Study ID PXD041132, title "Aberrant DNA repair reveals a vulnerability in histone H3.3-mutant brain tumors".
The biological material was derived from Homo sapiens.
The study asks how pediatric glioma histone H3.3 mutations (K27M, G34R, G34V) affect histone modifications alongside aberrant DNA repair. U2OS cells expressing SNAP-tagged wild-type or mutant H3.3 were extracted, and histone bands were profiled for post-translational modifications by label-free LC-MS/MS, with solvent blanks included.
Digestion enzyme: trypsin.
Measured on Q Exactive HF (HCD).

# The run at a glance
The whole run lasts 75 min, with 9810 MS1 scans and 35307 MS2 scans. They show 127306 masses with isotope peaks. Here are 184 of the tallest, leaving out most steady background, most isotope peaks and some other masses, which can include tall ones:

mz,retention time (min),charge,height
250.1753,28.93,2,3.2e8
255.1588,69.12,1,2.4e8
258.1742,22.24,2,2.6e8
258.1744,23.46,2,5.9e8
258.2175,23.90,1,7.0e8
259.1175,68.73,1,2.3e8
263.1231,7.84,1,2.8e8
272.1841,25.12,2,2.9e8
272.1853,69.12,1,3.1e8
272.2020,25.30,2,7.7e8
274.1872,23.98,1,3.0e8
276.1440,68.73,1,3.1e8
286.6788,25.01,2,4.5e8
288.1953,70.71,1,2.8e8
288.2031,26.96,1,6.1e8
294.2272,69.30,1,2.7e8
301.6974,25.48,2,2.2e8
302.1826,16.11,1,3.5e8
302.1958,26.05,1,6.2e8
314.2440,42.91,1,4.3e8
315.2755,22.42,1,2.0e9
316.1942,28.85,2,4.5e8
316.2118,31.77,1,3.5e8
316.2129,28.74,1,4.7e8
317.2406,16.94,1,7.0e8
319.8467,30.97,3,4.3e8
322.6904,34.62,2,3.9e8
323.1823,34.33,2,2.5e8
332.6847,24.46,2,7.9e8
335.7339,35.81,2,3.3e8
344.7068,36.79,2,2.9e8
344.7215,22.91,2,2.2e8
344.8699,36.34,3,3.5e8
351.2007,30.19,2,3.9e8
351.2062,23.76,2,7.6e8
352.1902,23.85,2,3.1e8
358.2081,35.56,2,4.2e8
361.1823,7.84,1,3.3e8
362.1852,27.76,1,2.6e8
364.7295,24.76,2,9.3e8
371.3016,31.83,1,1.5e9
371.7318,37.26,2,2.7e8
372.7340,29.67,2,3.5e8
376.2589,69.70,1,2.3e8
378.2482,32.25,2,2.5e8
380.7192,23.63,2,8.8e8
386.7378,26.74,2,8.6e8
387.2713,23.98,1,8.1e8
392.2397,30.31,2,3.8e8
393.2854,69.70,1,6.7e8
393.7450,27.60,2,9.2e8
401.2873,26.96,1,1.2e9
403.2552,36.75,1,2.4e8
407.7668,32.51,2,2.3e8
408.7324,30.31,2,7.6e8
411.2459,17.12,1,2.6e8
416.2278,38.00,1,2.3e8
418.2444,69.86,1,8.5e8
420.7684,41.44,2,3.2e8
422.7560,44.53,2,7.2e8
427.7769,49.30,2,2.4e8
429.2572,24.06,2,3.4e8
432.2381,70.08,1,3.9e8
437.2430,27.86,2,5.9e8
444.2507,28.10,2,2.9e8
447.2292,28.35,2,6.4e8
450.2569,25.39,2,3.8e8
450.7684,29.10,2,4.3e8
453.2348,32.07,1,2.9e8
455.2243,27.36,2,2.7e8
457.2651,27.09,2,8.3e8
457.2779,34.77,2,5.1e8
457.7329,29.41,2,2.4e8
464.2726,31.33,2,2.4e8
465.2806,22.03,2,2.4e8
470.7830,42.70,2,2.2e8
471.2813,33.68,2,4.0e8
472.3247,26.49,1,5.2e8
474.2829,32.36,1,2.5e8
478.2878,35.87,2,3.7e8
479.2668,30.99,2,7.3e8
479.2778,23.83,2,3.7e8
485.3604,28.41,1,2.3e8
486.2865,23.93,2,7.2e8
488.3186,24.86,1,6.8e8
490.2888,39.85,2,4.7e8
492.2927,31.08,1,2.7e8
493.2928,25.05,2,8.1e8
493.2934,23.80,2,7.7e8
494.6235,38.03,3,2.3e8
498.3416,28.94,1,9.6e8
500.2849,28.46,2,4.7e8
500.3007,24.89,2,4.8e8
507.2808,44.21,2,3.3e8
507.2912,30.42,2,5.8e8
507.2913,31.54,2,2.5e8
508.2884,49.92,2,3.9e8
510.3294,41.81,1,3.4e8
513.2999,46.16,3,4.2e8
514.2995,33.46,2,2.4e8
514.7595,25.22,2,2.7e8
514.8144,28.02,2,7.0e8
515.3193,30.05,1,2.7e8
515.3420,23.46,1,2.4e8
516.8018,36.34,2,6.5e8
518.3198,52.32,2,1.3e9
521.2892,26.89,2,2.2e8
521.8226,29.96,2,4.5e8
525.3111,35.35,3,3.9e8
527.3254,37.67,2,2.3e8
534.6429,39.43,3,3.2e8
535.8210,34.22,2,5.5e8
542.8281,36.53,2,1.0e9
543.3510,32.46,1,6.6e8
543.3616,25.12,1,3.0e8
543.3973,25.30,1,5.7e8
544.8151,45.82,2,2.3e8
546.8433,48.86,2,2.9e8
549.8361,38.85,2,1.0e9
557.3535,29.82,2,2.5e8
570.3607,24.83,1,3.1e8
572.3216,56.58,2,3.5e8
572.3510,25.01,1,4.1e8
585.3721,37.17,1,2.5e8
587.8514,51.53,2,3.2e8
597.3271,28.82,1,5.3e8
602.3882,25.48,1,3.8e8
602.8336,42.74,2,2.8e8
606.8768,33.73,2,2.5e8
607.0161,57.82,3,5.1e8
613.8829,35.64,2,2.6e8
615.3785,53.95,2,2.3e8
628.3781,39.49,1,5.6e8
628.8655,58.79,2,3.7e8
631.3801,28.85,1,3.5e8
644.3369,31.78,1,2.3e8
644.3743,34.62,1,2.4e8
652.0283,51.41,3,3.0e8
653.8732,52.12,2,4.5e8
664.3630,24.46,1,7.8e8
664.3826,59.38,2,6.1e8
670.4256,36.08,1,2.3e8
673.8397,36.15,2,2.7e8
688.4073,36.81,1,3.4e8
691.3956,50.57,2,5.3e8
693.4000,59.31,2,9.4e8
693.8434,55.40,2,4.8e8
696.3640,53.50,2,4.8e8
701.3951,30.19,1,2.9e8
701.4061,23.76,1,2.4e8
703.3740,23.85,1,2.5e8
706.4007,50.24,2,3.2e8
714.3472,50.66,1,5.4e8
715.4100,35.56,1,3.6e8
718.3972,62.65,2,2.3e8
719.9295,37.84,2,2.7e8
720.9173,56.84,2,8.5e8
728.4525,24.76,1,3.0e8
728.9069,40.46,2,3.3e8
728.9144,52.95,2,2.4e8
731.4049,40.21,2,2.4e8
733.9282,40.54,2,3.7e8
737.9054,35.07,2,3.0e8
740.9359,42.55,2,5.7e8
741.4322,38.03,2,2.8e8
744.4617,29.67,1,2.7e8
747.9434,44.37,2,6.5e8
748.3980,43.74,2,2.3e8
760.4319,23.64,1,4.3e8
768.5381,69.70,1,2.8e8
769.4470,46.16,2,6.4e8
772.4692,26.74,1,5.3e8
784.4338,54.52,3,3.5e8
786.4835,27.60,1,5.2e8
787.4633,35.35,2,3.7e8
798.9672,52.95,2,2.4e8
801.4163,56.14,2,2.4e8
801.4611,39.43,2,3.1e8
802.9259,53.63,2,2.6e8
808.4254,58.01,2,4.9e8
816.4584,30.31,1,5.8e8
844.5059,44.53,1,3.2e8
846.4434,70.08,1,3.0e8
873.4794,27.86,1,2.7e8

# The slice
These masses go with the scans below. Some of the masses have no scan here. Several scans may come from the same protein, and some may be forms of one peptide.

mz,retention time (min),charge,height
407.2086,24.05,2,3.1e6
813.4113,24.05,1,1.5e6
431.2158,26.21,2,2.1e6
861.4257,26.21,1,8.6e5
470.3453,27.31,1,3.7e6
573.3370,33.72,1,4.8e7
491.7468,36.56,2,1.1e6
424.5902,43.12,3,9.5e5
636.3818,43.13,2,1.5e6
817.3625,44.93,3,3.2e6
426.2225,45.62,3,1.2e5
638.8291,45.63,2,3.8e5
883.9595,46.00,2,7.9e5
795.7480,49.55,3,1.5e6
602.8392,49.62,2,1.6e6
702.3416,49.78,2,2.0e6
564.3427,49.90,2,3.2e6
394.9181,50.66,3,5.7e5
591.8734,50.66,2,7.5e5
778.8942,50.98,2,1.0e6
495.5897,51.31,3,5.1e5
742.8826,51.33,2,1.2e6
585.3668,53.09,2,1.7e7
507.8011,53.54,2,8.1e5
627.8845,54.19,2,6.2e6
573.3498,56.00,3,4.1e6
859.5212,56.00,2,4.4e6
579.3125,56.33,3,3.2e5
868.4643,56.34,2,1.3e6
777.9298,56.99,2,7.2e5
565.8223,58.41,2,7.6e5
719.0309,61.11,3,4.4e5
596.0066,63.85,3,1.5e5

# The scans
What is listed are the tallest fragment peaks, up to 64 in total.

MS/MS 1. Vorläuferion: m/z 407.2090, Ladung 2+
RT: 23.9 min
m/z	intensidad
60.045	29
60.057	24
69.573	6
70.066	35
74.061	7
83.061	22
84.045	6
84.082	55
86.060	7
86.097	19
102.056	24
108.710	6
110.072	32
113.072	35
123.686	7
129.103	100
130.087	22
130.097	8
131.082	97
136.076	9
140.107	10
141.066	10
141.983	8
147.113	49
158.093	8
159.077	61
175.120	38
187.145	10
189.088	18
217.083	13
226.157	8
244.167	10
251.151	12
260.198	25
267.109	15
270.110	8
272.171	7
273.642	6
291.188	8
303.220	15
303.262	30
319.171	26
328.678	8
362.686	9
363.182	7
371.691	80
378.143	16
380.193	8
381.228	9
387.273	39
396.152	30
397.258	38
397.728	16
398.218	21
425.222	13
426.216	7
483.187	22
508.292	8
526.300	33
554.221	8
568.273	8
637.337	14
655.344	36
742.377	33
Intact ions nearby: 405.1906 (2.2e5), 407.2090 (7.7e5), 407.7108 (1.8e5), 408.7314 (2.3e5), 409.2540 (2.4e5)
Putative peptide: ASEEHLK (0.99)
Protein: Nucleoside diphosphate kinase B (NME2, P22392) (or a close relative)
Peak identities:
60.05 → imm(S)
84.05 → imm(E-H2O)
84.08 → imm(K-NH3)
86.10 → imm(L/I)
102.06 → imm(E)
110.07 → imm(H)
129.10 → y1-H2O
130.09 → y1-NH3
131.08 → a2
141.07 → b2-H2O
147.11 → y1
159.08 → b2
189.09 → internal SE-CO
217.08 → internal SE
251.15 → internal HL
260.20 → y2
267.11 → internal EH
270.11 → b3-H2O
319.17 → y5-H2O++
362.69 → y6-H2O++
363.18 → y6-NH3++
371.69 → y6++
378.14 → internal EEH-H2O
380.19 → internal EHL
396.15 → internal EEH
397.26 → y3
483.19 → internal SEEH
508.29 → y4-H2O
526.30 → y4
554.22 → b5
637.34 → y5-H2O
655.34 → y5
742.38 → y6

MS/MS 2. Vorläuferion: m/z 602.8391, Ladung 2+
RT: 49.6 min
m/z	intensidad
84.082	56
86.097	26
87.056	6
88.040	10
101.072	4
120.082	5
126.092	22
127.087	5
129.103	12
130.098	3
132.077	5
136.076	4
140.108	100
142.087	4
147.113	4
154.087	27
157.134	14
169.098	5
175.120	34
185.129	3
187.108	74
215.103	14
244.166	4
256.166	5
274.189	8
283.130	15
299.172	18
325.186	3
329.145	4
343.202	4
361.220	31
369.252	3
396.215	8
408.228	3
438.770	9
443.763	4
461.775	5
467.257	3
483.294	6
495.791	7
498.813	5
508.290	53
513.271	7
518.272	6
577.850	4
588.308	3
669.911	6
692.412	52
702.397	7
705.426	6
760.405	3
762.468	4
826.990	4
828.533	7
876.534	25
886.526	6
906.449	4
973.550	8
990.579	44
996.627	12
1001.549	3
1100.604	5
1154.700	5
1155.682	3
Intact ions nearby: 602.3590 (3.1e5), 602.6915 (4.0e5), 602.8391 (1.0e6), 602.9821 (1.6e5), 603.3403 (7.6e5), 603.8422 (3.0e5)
Putative peptide: DVNK(prop)K(prop)FSVR (0.90)
Protein: Vacuolar protein sorting-associated protein 26A (VPS26A, O75436)
Peak identities:
87.06 → imm(N)
88.04 → a1
120.08 → imm(F)
175.12 → y1
187.11 → a2
215.10 → b2
274.19 → y2
299.17 → internal NK(prop)
329.15 → b3
361.22 → y3
369.25 → internal K(prop)K(prop)
438.77 → y6++
483.29 → internal NK(prop)K(prop)
495.79 → y7++
508.29 → y4
513.27 → b4
692.41 → y5
876.53 → y6
973.55 → y7-NH3
990.58 → y7

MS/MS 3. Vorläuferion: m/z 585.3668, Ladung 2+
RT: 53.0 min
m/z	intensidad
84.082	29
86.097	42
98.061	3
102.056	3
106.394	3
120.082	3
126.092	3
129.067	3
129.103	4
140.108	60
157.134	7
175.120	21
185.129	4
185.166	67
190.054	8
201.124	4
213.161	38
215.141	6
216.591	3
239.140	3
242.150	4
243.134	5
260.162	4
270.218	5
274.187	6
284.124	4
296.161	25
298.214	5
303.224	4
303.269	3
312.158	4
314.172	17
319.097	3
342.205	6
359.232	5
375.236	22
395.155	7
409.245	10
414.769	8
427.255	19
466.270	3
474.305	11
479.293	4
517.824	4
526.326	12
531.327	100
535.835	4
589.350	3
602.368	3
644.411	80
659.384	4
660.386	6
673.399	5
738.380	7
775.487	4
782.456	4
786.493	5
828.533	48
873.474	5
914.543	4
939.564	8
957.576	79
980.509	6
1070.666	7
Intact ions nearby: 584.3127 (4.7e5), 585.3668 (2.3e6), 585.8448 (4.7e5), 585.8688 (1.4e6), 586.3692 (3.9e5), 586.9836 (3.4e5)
Putative peptide: VLEK(prop)LGVTVR (0.90)
Protein: Actin-related protein 2 (ACTR2, P61160)
Peak identities:
86.10 → imm(L/I)
102.06 → imm(E)
175.12 → y1
185.17 → a2
201.12 → internal VT
213.16 → b2
215.14 → internal LE-CO
243.13 → internal LE
270.22 → internal K(prop)L-CO
274.19 → y2
296.16 → internal EK(prop)-H2O
298.21 → internal K(prop)L
314.17 → internal EK(prop)
342.21 → b3
375.24 → y3
409.25 → internal LEK(prop)-H2O
414.77 → y7++
427.26 → internal LEK(prop)
474.31 → y4
479.29 → y8++
526.33 → b4
531.33 → y5
535.84 → y9++
644.41 → y6
828.53 → y7
939.56 → y8-H2O
957.58 → y8
1070.67 → y9

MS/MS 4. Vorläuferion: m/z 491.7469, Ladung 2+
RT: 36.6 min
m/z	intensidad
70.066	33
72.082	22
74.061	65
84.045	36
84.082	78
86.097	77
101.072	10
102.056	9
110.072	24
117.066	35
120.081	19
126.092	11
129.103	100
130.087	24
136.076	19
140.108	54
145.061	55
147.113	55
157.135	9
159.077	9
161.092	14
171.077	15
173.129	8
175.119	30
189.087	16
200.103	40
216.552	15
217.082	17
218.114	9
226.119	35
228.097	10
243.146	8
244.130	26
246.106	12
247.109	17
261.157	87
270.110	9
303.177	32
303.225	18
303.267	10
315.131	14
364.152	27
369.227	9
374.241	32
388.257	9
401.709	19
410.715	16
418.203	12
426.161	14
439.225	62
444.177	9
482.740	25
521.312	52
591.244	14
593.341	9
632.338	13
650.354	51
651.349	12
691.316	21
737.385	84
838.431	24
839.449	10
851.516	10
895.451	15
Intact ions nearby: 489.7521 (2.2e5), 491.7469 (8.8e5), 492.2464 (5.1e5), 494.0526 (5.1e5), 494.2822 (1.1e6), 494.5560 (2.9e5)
Putative peptide: SGTSEFLNK (0.99)
Protein: Endoplasmin (HSP90B1, P14625)
Peak identities:
74.06 → imm(T)
84.05 → imm(E-H2O)
84.08 → imm(K-NH3)
86.10 → imm(L/I)
102.06 → imm(E)
117.07 → a2
120.08 → imm(F)
129.10 → y1-H2O
130.09 → y1-NH3
145.06 → b2
147.11 → y1
159.08 → internal GT
161.09 → internal TS-CO
171.08 → internal TS-H2O
189.09 → internal TS
217.08 → internal SE
218.11 → a3
228.10 → b3-H2O
243.15 → y2-H2O
244.13 → y2-NH3
246.11 → b3
261.16 → y2
315.13 → b4-H2O
364.15 → internal SEF
374.24 → y3
410.72 → y7-H2O++
439.23 → y8-H2O++
444.18 → b5-H2O
482.74 → precursor-H2O++
521.31 → y4
591.24 → b6-H2O
632.34 → y5-H2O
650.35 → y5
737.39 → y6
838.43 → y7
895.45 → y8

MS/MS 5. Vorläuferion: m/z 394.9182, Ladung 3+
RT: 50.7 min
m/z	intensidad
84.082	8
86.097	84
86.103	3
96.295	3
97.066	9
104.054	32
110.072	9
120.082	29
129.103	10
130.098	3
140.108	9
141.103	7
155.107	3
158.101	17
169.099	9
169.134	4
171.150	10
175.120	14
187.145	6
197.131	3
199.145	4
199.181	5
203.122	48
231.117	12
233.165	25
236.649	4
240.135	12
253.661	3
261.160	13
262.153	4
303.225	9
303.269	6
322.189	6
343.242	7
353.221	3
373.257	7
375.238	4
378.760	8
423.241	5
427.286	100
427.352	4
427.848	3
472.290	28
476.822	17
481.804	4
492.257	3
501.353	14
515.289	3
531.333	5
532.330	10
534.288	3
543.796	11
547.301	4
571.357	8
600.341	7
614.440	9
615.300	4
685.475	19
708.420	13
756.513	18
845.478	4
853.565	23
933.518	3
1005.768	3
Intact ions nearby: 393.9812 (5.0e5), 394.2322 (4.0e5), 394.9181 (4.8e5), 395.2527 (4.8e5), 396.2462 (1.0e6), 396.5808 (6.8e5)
Putative peptide: MVVPAALKVVR (0.99)
Protein: Large ribosomal subunit protein uL13 (RPL13A, P40429) (or a close relative)
Peak identities:
84.08 → imm(K-NH3)
86.10 → imm(L/I)
104.05 → imm(M)
141.10 → internal PA-CO
169.10 → internal PA
169.13 → internal VP-CO
171.15 → internal VV-CO
175.12 → y1
197.13 → internal VP
199.15 → internal VV
203.12 → a2
231.12 → b2
240.14 → internal PAA
343.24 → y6++
353.22 → internal PAAL
373.26 → y3
378.76 → y7++
427.29 → y8++
476.82 → y9++
501.35 → y4
614.44 → y5
685.48 → y6
756.51 → y7
853.57 → y8

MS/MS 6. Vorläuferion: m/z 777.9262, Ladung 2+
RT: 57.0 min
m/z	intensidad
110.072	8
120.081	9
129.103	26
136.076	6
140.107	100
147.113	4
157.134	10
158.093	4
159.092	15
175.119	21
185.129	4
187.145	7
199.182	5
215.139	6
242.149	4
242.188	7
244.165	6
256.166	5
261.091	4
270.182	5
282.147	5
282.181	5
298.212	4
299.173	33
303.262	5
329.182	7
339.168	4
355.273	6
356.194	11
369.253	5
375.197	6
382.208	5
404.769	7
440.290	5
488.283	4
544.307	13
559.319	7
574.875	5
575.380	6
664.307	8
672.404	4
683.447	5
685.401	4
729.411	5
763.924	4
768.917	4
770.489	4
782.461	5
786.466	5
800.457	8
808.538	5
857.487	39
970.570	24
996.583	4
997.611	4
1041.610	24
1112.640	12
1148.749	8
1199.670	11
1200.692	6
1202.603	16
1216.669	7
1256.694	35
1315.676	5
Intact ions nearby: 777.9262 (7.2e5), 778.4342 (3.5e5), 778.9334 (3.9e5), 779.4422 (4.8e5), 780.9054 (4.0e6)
Putative peptide: NK(prop)GSAALGGALALAER (0.90)
Protein: Mitotic-spindle organizing protein 2B (MZT2B, Q6NZ67)
Peak identities:
158.09 → y1-NH3
175.12 → y1
242.15 → internal ALG
256.17 → internal AAL
282.15 → b2-NH3
298.21 → internal LAL
299.17 → b2
329.18 → internal K(prop)GS
339.17 → b3-NH3
356.19 → b3
375.20 → y3
488.28 → y4
559.32 → y5
672.40 → y6
768.92 → precursor-H2O++
782.46 → y8-H2O
800.46 → y8
857.49 → y9
970.57 → y10
1041.61 → y11
1112.64 → y12
1199.67 → y13
1256.69 → y14

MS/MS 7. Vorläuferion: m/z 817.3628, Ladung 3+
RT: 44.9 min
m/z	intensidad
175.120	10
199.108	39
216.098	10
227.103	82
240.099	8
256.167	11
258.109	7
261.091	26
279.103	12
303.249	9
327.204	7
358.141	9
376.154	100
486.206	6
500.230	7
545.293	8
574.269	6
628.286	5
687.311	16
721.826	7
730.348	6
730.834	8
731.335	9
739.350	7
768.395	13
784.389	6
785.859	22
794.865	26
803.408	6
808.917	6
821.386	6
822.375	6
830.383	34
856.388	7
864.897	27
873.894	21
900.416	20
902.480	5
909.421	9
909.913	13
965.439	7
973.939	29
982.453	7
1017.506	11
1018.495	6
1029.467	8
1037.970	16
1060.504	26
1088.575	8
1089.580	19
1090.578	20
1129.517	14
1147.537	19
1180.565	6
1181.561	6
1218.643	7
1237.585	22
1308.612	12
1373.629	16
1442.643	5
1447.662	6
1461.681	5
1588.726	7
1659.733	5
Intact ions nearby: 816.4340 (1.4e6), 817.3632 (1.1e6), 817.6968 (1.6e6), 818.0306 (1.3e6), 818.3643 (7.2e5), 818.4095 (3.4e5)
Putative peptide: TNFHQRFESPESQASAEQPEM (0.99)
Protein: Vacuolar protein sorting-associated protein 26A (VPS26A, O75436)
Peak identities:
199.11 → internal PE-CO
216.10 → b2
227.10 → internal PE
240.10 → internal EQ-H2O
258.11 → internal EQ
261.09 → y2-H2O
279.10 → y2
358.14 → y3-H2O
376.15 → y3
486.21 → y4-H2O
500.23 → b4
574.27 → b9++
628.29 → b5
687.31 → b11++
721.83 → b12-H2O++
730.83 → b12++
731.34 → b12++ isotope
784.39 → b6
785.86 → b13-H2O++
794.87 → b13++
821.39 → b14-H2O++
830.38 → b14++
864.90 → b15-H2O++
873.89 → b15++
900.42 → b16-H2O++
909.42 → b16++
973.94 → b17++
1029.47 → b18-NH3++
1037.97 → b18++
1060.50 → b8
1129.52 → b9-H2O
1147.54 → b9
1373.63 → b11
1442.64 → b12-H2O
1588.73 → b13

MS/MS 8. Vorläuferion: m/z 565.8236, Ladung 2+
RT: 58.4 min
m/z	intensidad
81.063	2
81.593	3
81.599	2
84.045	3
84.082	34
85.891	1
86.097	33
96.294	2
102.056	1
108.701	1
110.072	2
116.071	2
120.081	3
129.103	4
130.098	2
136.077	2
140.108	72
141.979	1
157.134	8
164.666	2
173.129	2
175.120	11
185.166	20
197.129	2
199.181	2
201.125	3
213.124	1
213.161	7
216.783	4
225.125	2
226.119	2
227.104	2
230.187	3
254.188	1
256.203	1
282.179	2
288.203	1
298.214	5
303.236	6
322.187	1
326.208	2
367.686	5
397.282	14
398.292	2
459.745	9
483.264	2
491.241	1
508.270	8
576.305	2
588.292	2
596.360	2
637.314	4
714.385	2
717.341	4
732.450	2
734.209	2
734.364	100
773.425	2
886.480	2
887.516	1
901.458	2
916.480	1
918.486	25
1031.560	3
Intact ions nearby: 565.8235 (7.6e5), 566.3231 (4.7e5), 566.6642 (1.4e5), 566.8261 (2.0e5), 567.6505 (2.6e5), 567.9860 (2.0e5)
Putative peptide: VLK(prop)PEWFR (0.90)
Protein: 7SK snRNA methylphosphate capping enzyme (MEPCE, Q7L2J0)
Peak identities:
84.05 → imm(E-H2O)
86.10 → imm(L/I)
102.06 → imm(E)
120.08 → imm(F)
175.12 → y1
185.17 → a2
213.16 → b2
227.10 → internal PE
298.21 → internal LK(prop)
322.19 → y2
367.69 → y5++
397.28 → b3
459.75 → y6++
491.24 → y3-NH3
508.27 → y3
637.31 → y4
717.34 → y5-NH3
734.36 → y5
901.46 → y6-NH3
918.49 → y6
1031.56 → y7

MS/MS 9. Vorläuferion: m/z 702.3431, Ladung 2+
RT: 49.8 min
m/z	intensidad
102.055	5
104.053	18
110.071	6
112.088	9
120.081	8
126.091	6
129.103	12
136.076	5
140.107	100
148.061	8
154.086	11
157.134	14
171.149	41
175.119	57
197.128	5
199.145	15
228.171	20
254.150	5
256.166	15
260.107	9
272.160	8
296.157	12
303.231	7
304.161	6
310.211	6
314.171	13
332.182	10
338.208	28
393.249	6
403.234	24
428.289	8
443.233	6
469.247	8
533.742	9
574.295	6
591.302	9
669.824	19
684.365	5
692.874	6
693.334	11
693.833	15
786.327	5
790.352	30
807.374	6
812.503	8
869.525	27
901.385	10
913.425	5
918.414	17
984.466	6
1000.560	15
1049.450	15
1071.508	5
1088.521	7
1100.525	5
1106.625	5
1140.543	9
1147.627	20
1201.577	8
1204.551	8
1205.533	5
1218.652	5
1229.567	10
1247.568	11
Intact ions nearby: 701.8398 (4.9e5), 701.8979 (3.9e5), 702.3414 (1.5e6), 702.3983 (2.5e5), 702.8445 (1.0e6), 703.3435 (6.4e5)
Putative peptide: (pyro)-QLIMQSEMRER (0.99)
Protein: Plasminogen receptor (KT) (PLGRKT, Q9HBL7)
Peak identities:
102.06 → imm(E)
104.05 → imm(M)
112.09 → imm(R-NH3)
175.12 → y1
197.13 → a2
304.16 → y2
310.21 → a3
338.21 → b3
443.23 → y3-NH3
469.25 → b4
533.74 → y8++
591.30 → y4
693.33 → precursor-H2O++
693.83 → precursor-NH3++
790.35 → y6-NH3
807.37 → y6
918.41 → y7-NH3
1049.45 → y8-NH3
1100.53 → b9
1201.58 → a10
1229.57 → b10

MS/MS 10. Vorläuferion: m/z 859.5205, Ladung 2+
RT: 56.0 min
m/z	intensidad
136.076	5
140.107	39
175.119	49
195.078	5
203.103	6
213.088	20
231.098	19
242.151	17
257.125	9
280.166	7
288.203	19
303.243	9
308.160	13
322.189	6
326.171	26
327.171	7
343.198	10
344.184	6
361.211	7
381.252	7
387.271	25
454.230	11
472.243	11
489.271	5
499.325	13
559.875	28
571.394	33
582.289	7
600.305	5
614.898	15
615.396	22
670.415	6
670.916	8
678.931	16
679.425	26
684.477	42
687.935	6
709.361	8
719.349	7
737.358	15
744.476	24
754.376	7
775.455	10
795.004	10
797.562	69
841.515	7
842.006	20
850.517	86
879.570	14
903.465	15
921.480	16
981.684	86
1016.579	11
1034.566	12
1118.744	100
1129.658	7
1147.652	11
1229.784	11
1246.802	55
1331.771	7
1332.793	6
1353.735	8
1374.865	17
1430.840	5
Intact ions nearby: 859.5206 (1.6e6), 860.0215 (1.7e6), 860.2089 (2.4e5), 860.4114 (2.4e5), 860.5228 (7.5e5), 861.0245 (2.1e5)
Putative peptide: ETLQQHK(prop)LLK(prop)VIR (0.90)
Protein: Endoplasmin (HSP90B1, P14625) (or a close relative)
Peak identities:
175.12 → y1
203.10 → a2
213.09 → b2-H2O
231.10 → b2
242.15 → internal LQ
257.13 → internal QQ
288.20 → y2
322.19 → internal HK(prop)
326.17 → b3-H2O
343.20 → internal TLQ
344.18 → b3
387.27 → y3
454.23 → b4-H2O
472.24 → b4
559.88 → y8++
571.39 → y4
582.29 → b5-H2O
600.31 → b5
615.40 → y9-NH3++
679.43 → y10-NH3++
684.48 → y5
687.94 → y10++
709.36 → a6
719.35 → b6-H2O
737.36 → b6
744.48 → y11++
795.00 → y12++
797.56 → y6
850.52 → precursor-H2O++
903.47 → b7-H2O
921.48 → b7
981.68 → y7
1034.57 → b8
1118.74 → y8
1147.65 → b9
1229.78 → y9-NH3
1246.80 → y9
1331.77 → b10
1374.87 → y10
1430.84 → b11

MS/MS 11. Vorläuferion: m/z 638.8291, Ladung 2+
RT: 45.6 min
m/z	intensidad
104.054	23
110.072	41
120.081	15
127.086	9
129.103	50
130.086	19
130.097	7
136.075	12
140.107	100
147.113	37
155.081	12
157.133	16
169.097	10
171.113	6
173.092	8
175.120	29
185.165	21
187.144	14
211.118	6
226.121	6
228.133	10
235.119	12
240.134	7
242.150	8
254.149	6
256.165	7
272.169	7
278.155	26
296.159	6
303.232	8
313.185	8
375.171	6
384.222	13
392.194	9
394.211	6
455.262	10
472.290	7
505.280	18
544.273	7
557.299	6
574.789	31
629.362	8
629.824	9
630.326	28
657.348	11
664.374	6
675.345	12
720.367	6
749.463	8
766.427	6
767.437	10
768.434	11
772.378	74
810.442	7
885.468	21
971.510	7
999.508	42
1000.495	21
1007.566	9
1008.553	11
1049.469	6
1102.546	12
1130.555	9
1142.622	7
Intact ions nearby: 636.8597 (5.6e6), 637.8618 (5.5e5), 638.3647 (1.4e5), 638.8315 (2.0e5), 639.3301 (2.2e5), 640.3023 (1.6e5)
Putative peptide: ARMNALDLNMK (0.99)
Protein: Heme oxygenase 2 (HMOX2, P30519)
Peak identities:
104.05 → imm(M)
129.10 → y1-H2O
130.09 → y1-NH3
147.11 → y1
211.12 → b2-NH3
278.16 → y2
375.17 → y3-NH3
392.19 → y3
394.21 → y7-NH3++
505.28 → y4
544.27 → b5
629.82 → precursor-H2O++
630.33 → precursor-NH3++
657.35 → b6
772.38 → b7
885.47 → b8
971.51 → a9
999.51 → b9
1102.55 → a10
1130.56 → b10

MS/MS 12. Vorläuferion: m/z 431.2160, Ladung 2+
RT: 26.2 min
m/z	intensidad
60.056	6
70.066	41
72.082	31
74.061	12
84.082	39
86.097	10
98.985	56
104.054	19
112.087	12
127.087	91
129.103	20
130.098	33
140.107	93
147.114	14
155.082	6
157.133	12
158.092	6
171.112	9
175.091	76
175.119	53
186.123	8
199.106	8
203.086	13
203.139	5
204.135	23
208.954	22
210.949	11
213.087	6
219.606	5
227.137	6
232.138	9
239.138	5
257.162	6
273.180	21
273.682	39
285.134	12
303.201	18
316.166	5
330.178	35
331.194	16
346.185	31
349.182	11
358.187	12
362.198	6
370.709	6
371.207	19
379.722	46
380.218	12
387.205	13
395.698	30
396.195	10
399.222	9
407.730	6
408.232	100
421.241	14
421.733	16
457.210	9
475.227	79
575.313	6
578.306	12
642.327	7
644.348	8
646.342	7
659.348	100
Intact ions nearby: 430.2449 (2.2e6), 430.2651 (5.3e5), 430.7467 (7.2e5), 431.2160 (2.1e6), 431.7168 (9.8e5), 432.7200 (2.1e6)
Putative peptide: AMK(prop)ENGR (0.90)
Protein: ATP-dependent RNA helicase DDX3X (DDX3X, O00571)
Peak identities:
104.05 → imm(M)
112.09 → imm(R-NH3)
158.09 → y1-NH3
175.09 → a2
175.12 → y1
203.09 → b2
232.14 → y2
330.18 → y5++
346.19 → y3
387.21 → b3
395.70 → y6++
475.23 → y4
642.33 → y5-NH3
659.35 → y5

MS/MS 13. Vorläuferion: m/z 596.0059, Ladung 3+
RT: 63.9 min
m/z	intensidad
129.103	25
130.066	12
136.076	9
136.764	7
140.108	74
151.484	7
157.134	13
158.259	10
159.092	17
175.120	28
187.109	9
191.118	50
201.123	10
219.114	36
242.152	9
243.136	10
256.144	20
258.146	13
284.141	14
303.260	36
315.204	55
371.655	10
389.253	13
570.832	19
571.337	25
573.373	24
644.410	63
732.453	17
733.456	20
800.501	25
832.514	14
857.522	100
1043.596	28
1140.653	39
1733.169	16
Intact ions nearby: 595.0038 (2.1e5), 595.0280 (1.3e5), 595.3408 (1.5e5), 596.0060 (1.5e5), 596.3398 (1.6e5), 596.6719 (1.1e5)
Putative peptide: AFVSLGAPWGGVAK(prop)TLR (0.90)
Protein: Lysosomal phospholipase A and acyltransferase (PLA2G15, Q8NCC3)
Peak identities:
159.09 → imm(W)
175.12 → y1
187.11 → internal VS
191.12 → a2
201.12 → internal SL
219.11 → b2
242.15 → internal LGA
256.14 → internal PW-CO
258.15 → internal SLG
284.14 → internal PW
389.25 → y3
570.83 → y10++
571.34 → y10++ isotope
573.37 → y4
644.41 → y5
800.50 → y7
857.52 → y8
1043.60 → y9
1140.65 → y10

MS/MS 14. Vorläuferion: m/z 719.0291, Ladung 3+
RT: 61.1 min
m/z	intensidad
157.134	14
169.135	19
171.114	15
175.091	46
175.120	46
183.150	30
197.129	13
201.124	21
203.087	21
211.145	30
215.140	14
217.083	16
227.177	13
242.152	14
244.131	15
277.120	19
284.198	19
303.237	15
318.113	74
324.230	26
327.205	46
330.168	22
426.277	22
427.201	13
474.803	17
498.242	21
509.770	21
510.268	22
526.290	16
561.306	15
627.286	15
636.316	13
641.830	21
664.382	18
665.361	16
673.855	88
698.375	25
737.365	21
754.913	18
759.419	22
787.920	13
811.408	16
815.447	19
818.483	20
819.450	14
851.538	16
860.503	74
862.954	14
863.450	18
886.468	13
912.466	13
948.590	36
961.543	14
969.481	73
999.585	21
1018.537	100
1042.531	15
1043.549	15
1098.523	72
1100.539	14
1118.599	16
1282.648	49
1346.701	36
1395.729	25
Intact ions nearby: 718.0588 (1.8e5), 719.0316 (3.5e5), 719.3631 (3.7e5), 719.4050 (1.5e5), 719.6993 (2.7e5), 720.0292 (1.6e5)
Putative peptide: MADLSELLK(prop)EGTK(prop)EAHDR (0.90)
Protein: Heme oxygenase 2 (HMOX2, P30519)
Peak identities:
175.09 → a2
175.12 → y1
203.09 → b2
318.11 → b3
330.17 → internal LSE
427.20 → y3
498.24 → y4
627.29 → y5
641.83 → y10++
698.38 → y11++
754.91 → y12++
811.41 → y6
862.95 → y14++
863.45 → y14++ isotope
912.47 → y7
969.48 → y8
1098.52 → y9
1282.65 → y10
1395.73 → y11

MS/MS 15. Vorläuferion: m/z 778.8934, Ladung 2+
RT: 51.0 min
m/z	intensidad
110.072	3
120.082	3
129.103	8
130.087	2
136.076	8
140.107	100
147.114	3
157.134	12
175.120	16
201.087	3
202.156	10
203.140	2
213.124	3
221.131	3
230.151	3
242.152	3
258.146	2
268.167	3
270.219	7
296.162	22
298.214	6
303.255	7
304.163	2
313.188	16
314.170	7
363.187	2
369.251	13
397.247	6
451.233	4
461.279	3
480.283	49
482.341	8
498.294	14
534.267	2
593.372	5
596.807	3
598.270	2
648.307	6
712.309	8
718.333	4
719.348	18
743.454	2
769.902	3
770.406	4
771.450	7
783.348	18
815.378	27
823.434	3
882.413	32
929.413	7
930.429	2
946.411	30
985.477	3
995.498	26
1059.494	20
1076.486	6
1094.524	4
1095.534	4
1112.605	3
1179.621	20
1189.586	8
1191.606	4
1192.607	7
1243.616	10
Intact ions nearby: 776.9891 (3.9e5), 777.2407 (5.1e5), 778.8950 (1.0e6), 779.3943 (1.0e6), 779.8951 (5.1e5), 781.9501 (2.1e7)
Putative peptide: EK(prop)K(prop)LYANM(ox)FER (0.90)
Protein: Peptidyl-prolyl cis-trans isomerase FKBP4 (FKBP4, Q02790)
Peak identities:
120.08 → imm(F)
136.08 → imm(Y)
175.12 → y1
296.16 → b2-H2O
304.16 → y2
314.17 → b2
451.23 → y3
461.28 → internal K(prop)LY
480.28 → b3-H2O
498.29 → b3
534.27 → y4-CH4SO
593.37 → b4-H2O
598.27 → y4
712.31 → y5
719.35 → y6-CH4SO
783.35 → y6
882.41 → y7-CH4SO
946.41 → y7
995.50 → y8-CH4SO
1059.49 → y8
1179.62 → y9-CH4SO
1243.62 → y9

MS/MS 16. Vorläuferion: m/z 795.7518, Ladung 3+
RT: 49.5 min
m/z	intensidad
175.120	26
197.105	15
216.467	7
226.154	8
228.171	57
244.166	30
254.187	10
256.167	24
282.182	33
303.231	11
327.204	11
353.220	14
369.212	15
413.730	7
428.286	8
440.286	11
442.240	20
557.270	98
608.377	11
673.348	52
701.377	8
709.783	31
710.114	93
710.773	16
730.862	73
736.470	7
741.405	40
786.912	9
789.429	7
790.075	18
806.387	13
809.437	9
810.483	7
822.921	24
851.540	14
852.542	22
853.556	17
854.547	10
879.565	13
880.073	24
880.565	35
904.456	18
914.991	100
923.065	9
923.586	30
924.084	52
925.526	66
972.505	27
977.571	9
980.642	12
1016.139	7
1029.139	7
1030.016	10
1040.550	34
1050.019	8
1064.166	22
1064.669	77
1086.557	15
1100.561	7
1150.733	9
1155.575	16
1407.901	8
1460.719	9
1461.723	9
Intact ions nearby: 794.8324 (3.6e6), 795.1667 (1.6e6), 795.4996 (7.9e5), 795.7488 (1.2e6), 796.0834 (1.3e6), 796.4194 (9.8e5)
Putative peptide: GRIDDLRYQIDDK(prop)PNNQIR (0.90)
Protein: Large ribosomal subunit protein mL65 (MRPS30, Q9NP92)
Peak identities:
175.12 → y1
197.11 → b2-NH3
254.19 → internal K(prop)P-CO
282.18 → internal K(prop)P
413.73 → b7++
442.24 → b4
557.27 → b5
673.35 → b11++
730.86 → b12++
741.41 → y6
790.08 → precursor-NH3+++
809.44 → b7-NH3
822.92 → b13++
914.99 → y14++
925.53 → y7
972.51 → y15++
1030.02 → y16++
1040.55 → y8
1086.56 → y17++
1100.56 → b9-NH3
1155.58 → y9
1460.72 → b12
1461.72 → b12 isotope

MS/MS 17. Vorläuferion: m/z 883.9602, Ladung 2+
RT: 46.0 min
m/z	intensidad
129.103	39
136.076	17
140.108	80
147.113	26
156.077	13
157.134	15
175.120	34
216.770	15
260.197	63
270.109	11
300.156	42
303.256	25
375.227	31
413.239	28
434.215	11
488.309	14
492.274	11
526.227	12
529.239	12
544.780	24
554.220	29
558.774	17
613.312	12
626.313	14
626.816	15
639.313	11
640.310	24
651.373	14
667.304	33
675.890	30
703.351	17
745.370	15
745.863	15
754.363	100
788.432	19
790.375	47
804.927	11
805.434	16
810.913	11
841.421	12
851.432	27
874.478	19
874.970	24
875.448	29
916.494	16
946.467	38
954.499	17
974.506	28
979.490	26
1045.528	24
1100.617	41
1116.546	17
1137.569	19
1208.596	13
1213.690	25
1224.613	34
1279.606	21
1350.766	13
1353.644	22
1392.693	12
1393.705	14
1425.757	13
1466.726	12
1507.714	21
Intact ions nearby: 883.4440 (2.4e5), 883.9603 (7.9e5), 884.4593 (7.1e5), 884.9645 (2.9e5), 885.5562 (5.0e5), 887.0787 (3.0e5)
Against scan 1, this peptide measures about 953.50 Da heavier. Shared peaks include scan 1's b5, y1 and y2. Shifted by that mass: scan 1's y3 to 1350.77 (y10 here).
Putative peptide: ASEEHLK(prop)QHYIDLK (0.90)
Protein: Nucleoside diphosphate kinase B (NME2, P22392) (or a close relative)
Peak identities:
129.10 → y1-H2O
136.08 → imm(Y)
147.11 → y1
260.20 → y2
270.11 → b3-H2O
375.23 → y3
488.31 → y4
526.23 → a5
529.24 → internal HYID
554.22 → b5
558.77 → b9++
613.31 → internal K(prop)QHY
639.31 → a6
640.31 → b10++
651.37 → y5
667.30 → b6
675.89 → y10++
745.37 → b12-H2O++
745.86 → b12-NH3++
754.36 → b12++
788.43 → y6
804.93 → y12++
805.43 → y12++ isotope
810.91 → b13++
851.43 → b7
875.45 → precursor-NH3++
916.49 → y7
979.49 → b8
1100.62 → y8
1116.55 → b9
1213.69 → y9
1279.61 → b10
1350.77 → y10
1392.69 → b11
1393.71 → b11 isotope
1507.71 → b12

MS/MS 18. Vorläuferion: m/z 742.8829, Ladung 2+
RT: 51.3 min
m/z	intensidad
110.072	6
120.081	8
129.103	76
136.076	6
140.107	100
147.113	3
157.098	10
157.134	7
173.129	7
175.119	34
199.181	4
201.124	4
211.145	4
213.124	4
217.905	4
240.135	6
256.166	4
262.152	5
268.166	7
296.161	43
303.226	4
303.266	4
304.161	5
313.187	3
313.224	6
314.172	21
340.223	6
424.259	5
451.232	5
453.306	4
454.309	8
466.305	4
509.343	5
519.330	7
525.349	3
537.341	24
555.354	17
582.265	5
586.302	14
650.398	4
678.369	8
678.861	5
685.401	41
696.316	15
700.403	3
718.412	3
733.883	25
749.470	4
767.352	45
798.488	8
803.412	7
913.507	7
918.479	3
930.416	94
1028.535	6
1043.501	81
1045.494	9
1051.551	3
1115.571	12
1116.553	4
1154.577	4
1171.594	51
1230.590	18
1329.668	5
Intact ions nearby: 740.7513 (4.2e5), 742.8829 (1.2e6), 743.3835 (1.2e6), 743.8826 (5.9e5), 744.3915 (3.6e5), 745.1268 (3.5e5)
Against scan 15, the neutral mass is about 72.02 Da lighter. Shared peaks include that scan's b2, y1, y2 and y3. Moved by the same mass: that scan's y9 to 1171.59.
Putative peptide: EK(prop)KLYANMFER (0.90)
Protein: Peptidyl-prolyl cis-trans isomerase FKBP4 (FKBP4, Q02790)
Peak identities:
120.08 → imm(F)
136.08 → imm(Y)
175.12 → y1
296.16 → b2-H2O
304.16 → y2
313.22 → internal K(prop)K
314.17 → b2
424.26 → b3-H2O
451.23 → y3
537.34 → b4-H2O
555.35 → b4
586.30 → y9++
678.37 → y10++
696.32 → y5
700.40 → b5-H2O
718.41 → b5
733.88 → precursor-H2O++
767.35 → y6
930.42 → y7
1043.50 → y8
1154.58 → y9-NH3
1171.59 → y9

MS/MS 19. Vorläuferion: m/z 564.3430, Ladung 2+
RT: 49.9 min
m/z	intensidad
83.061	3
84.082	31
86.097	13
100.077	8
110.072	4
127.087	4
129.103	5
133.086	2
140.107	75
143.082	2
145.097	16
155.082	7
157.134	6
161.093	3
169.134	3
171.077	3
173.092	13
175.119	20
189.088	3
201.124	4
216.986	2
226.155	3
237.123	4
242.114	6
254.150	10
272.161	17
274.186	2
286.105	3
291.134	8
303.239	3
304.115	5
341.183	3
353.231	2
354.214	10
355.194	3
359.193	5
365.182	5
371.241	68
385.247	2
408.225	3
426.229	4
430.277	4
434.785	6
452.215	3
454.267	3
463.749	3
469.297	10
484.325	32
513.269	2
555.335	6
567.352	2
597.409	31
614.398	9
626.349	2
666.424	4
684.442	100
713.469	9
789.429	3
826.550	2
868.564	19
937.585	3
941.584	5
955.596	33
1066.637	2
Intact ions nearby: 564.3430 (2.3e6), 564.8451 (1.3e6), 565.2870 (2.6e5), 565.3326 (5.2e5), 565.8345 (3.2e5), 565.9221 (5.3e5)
Putative peptide: ATSK(prop)SLLPVR (0.90)
Protein: Small kinetochore-associated protein (KNSTRN, Q9Y448)
Peak identities:
86.10 → imm(L/I)
145.10 → a2
155.08 → b2-H2O
161.09 → internal TS-CO
171.08 → internal TS-H2O
173.09 → b2
175.12 → y1
189.09 → internal TS
201.12 → internal SL
242.11 → b3-H2O
254.15 → internal SK(prop)-H2O
272.16 → internal SK(prop)
274.19 → y2
341.18 → internal SK(prop)S-H2O
353.23 → y3-H2O
354.21 → y3-NH3
359.19 → internal SK(prop)S
371.24 → y3
385.25 → internal K(prop)SL
434.79 → y7++
469.30 → y8-H2O++
484.33 → y4
513.27 → b5-H2O
555.34 → precursor-H2O++
597.41 → y5
626.35 → b6-H2O
666.42 → y6-H2O
684.44 → y6
868.56 → y7
937.59 → y8-H2O
955.60 → y8

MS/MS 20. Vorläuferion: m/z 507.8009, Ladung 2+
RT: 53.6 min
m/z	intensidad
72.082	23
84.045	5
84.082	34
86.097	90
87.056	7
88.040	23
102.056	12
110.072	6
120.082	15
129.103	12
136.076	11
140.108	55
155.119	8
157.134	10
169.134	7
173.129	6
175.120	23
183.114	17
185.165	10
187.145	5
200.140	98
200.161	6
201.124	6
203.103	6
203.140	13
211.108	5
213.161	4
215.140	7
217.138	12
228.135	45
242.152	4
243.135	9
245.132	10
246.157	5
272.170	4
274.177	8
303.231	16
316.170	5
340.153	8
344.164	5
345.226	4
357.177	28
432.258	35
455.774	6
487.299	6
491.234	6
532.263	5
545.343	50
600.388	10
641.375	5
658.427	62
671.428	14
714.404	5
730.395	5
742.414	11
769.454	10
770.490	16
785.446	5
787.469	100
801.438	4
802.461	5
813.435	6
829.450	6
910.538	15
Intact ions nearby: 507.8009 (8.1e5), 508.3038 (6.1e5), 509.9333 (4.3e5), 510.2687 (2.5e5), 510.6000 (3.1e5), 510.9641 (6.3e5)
Putative peptide: NLELLSVAR (0.99)
Protein: Large ribosomal subunit protein uL18m (MRPL18, Q9H0U6)
Peak identities:
72.08 → imm(V)
84.05 → imm(E-H2O)
86.10 → imm(L/I)
87.06 → a1
102.06 → imm(E)
173.13 → internal LS-CO
175.12 → y1
183.11 → internal LS-H2O
200.14 → a2
201.12 → internal LS
211.11 → b2-NH3
215.14 → internal LE-CO
228.14 → b2
243.14 → internal LE
246.16 → y2
340.15 → b3-NH3
345.23 → y3
357.18 → b3
432.26 → y4
545.34 → y5
658.43 → y6
769.45 → b7
787.47 → y7

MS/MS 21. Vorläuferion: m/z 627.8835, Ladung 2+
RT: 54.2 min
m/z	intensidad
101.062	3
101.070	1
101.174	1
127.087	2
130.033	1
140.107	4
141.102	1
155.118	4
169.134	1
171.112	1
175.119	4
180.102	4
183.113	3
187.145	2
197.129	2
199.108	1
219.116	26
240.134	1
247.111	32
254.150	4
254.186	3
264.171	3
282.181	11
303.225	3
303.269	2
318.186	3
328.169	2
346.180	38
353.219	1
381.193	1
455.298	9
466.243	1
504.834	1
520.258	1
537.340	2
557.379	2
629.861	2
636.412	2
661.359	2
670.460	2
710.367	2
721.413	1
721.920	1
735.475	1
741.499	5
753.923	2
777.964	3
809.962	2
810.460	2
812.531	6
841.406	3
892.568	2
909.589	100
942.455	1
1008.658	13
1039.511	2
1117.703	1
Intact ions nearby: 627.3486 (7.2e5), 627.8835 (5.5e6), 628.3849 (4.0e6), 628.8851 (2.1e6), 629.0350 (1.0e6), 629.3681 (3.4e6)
Putative peptide: M(ox)VVPAALK(prop)VVR (0.85); alternatively something unlisted (0.15)
Protein: Large ribosomal subunit protein uL13 (RPL13A, P40429) (or a close relative)
Peak identities:
169.13 → internal VP-CO
175.12 → y1
183.11 → b2-CH4SO
197.13 → internal VP
219.12 → a2
240.13 → internal PAA
247.11 → b2
282.18 → b3-CH4SO
318.19 → a3
328.17 → b3-H2O
346.18 → b3
353.22 → internal PAAL
455.30 → y8++
504.83 → y9++
537.34 → internal PAALK(prop)
557.38 → y4
636.41 → internal PAALK(prop)V
670.46 → y5
741.50 → y6
812.53 → y7
892.57 → y8-NH3
909.59 → y8
1008.66 → y9

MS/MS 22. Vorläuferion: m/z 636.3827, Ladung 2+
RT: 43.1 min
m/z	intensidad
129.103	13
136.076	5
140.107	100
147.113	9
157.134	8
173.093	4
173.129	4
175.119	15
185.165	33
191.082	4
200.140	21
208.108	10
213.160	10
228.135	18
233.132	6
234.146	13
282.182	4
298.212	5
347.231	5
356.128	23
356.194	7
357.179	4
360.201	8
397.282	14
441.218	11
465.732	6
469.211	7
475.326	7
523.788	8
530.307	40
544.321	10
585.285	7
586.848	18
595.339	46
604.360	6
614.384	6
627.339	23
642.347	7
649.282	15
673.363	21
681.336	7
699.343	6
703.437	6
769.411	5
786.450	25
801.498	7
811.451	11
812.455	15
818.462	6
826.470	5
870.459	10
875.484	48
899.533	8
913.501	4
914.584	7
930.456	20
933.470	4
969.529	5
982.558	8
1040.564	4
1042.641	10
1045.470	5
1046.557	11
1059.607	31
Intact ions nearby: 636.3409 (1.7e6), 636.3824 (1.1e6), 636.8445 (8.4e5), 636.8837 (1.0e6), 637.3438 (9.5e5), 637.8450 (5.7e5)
Putative peptide: VLK(prop)GDVEKLSK (0.90)
Protein: Actin-related protein 2 (ACTR2, P61160)
Peak identities:
129.10 → y1-H2O
147.11 → y1
185.17 → a2
213.16 → b2
234.15 → y2
347.23 → y3
357.18 → internal K(prop)GD
397.28 → b3
475.33 → y4
530.31 → y9++
586.85 → y10++
703.44 → y6
818.46 → y7
875.48 → y8
1059.61 → y9

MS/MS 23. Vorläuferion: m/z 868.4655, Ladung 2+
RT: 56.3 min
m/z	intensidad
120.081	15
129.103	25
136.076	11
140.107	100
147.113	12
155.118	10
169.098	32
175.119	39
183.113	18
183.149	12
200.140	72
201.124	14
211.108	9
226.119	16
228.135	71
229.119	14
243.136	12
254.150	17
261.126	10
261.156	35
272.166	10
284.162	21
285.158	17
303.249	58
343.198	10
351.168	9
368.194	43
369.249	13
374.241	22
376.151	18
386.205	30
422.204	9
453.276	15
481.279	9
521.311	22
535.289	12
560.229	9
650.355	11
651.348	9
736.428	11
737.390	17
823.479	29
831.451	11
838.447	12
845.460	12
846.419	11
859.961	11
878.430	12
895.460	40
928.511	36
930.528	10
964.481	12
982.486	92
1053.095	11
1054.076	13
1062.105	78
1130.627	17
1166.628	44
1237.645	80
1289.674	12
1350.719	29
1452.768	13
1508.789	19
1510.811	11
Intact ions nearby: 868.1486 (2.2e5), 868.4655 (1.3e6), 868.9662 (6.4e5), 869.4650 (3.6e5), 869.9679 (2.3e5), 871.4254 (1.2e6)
Compared with scan 4, this peptide measures about 753.44 Da heavier. The peaks in common include that scan's y1, y2, y3, y4, y5, y6 and y8.
Putative peptide: NLGTIAK(prop)SGTSEFLNK (0.90)
Protein: Endoplasmin (HSP90B1, P14625)
Peak identities:
120.08 → imm(F)
129.10 → y1-H2O
147.11 → y1
200.14 → a2
211.11 → b2-NH3
228.14 → b2
261.16 → y2
285.16 → b3
343.20 → internal AK(prop)S
368.19 → b4-H2O
369.25 → internal IAK(prop)
374.24 → y3
386.21 → b4
481.28 → b5-H2O
521.31 → y4
535.29 → b11-NH3++
650.36 → y5
736.43 → b7-H2O
737.39 → y6
823.48 → b8-H2O
859.96 → precursor-NH3++
878.43 → y8-NH3
895.46 → y8
964.48 → y9-H2O
982.49 → y9
1237.65 → y11
1350.72 → y12
1508.79 → y14

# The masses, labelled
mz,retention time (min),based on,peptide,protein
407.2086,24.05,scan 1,ASEEHLK,NME2 (or a close relative)
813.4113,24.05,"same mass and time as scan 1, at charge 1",ASEEHLK,NME2 (or a close relative)
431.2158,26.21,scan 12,AMK(prop)ENGR,DDX3X
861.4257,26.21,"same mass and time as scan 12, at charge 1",AMK(prop)ENGR,DDX3X
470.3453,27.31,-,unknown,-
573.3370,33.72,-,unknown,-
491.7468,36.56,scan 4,SGTSEFLNK,HSP90B1
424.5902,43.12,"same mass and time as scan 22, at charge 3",VLK(prop)GDVEKLSK,ACTR2
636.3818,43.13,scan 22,VLK(prop)GDVEKLSK,ACTR2
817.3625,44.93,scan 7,TNFHQRFESPESQASAEQPEM,VPS26A
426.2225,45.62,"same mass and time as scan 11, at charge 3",ARMNALDLNMK,HMOX2
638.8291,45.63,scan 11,ARMNALDLNMK,HMOX2
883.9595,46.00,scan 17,ASEEHLK(prop)QHYIDLK,NME2 (or a close relative)
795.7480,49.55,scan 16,GRIDDLRYQIDDK(prop)PNNQIR,MRPS30
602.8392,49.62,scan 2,DVNK(prop)K(prop)FSVR,VPS26A
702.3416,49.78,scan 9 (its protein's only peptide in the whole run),(pyro)-QLIMQSEMRER,PLGRKT (rests on one peptide)
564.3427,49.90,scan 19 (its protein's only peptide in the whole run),ATSK(prop)SLLPVR,KNSTRN (rests on one peptide)
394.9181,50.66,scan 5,MVVPAALKVVR,RPL13A (or a close relative)
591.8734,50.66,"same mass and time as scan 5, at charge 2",MVVPAALKVVR,RPL13A (or a close relative)
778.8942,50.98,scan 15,EK(prop)K(prop)LYANM(ox)FER,FKBP4
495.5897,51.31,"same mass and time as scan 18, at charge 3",EK(prop)KLYANMFER,FKBP4
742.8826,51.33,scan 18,EK(prop)KLYANMFER,FKBP4
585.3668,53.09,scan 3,VLEK(prop)LGVTVR,ACTR2
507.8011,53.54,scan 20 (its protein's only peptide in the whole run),NLELLSVAR,MRPL18 (rests on one peptide)
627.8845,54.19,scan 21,M(ox)VVPAALK(prop)VVR,RPL13A (or a close relative)
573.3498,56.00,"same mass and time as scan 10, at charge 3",ETLQQHK(prop)LLK(prop)VIR,HSP90B1 (or a close relative)
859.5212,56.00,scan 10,ETLQQHK(prop)LLK(prop)VIR,HSP90B1 (or a close relative)
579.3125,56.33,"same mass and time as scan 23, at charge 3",NLGTIAK(prop)SGTSEFLNK,HSP90B1
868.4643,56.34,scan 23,NLGTIAK(prop)SGTSEFLNK,HSP90B1
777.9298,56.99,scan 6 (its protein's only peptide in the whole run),NK(prop)GSAALGGALALAER,MZT2B (rests on one peptide)
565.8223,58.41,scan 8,VLK(prop)PEWFR,MEPCE
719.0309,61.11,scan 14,MADLSELLK(prop)EGTK(prop)EAHDR,HMOX2
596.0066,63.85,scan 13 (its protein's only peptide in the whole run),AFVSLGAPWGGVAK(prop)TLR,PLA2G15 (rests on one peptide)

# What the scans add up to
- Scans 1 and 17: 2 peptides of Nucleoside diphosphate kinase B (NME2, P22392). These scans cover residues 43-56 of its 152 residues. Each could also come from a close relative.
- Scans 2 and 7: 2 peptides of Vacuolar protein sorting-associated protein 26A (VPS26A, O75436). These scans cover residues 263-271 and 307-327 of its 327 residues.
- Scans 3 and 22: 2 peptides of Actin-related protein 2 (ACTR2, P61160). These scans cover residues 329-339 and 385-394 of its 394 residues.
- Scans 4, 10 and 23: 3 peptides of Endoplasmin (HSP90B1, P14625). These scans cover residues 162-177 and 449-461 of its 803 residues. 1 of the peptides could also come from a close relative.
- Scans 11 and 14: 2 peptides of Heme oxygenase 2 (HMOX2, P30519). These scans cover residues 30-47 and 204-214 of its 316 residues.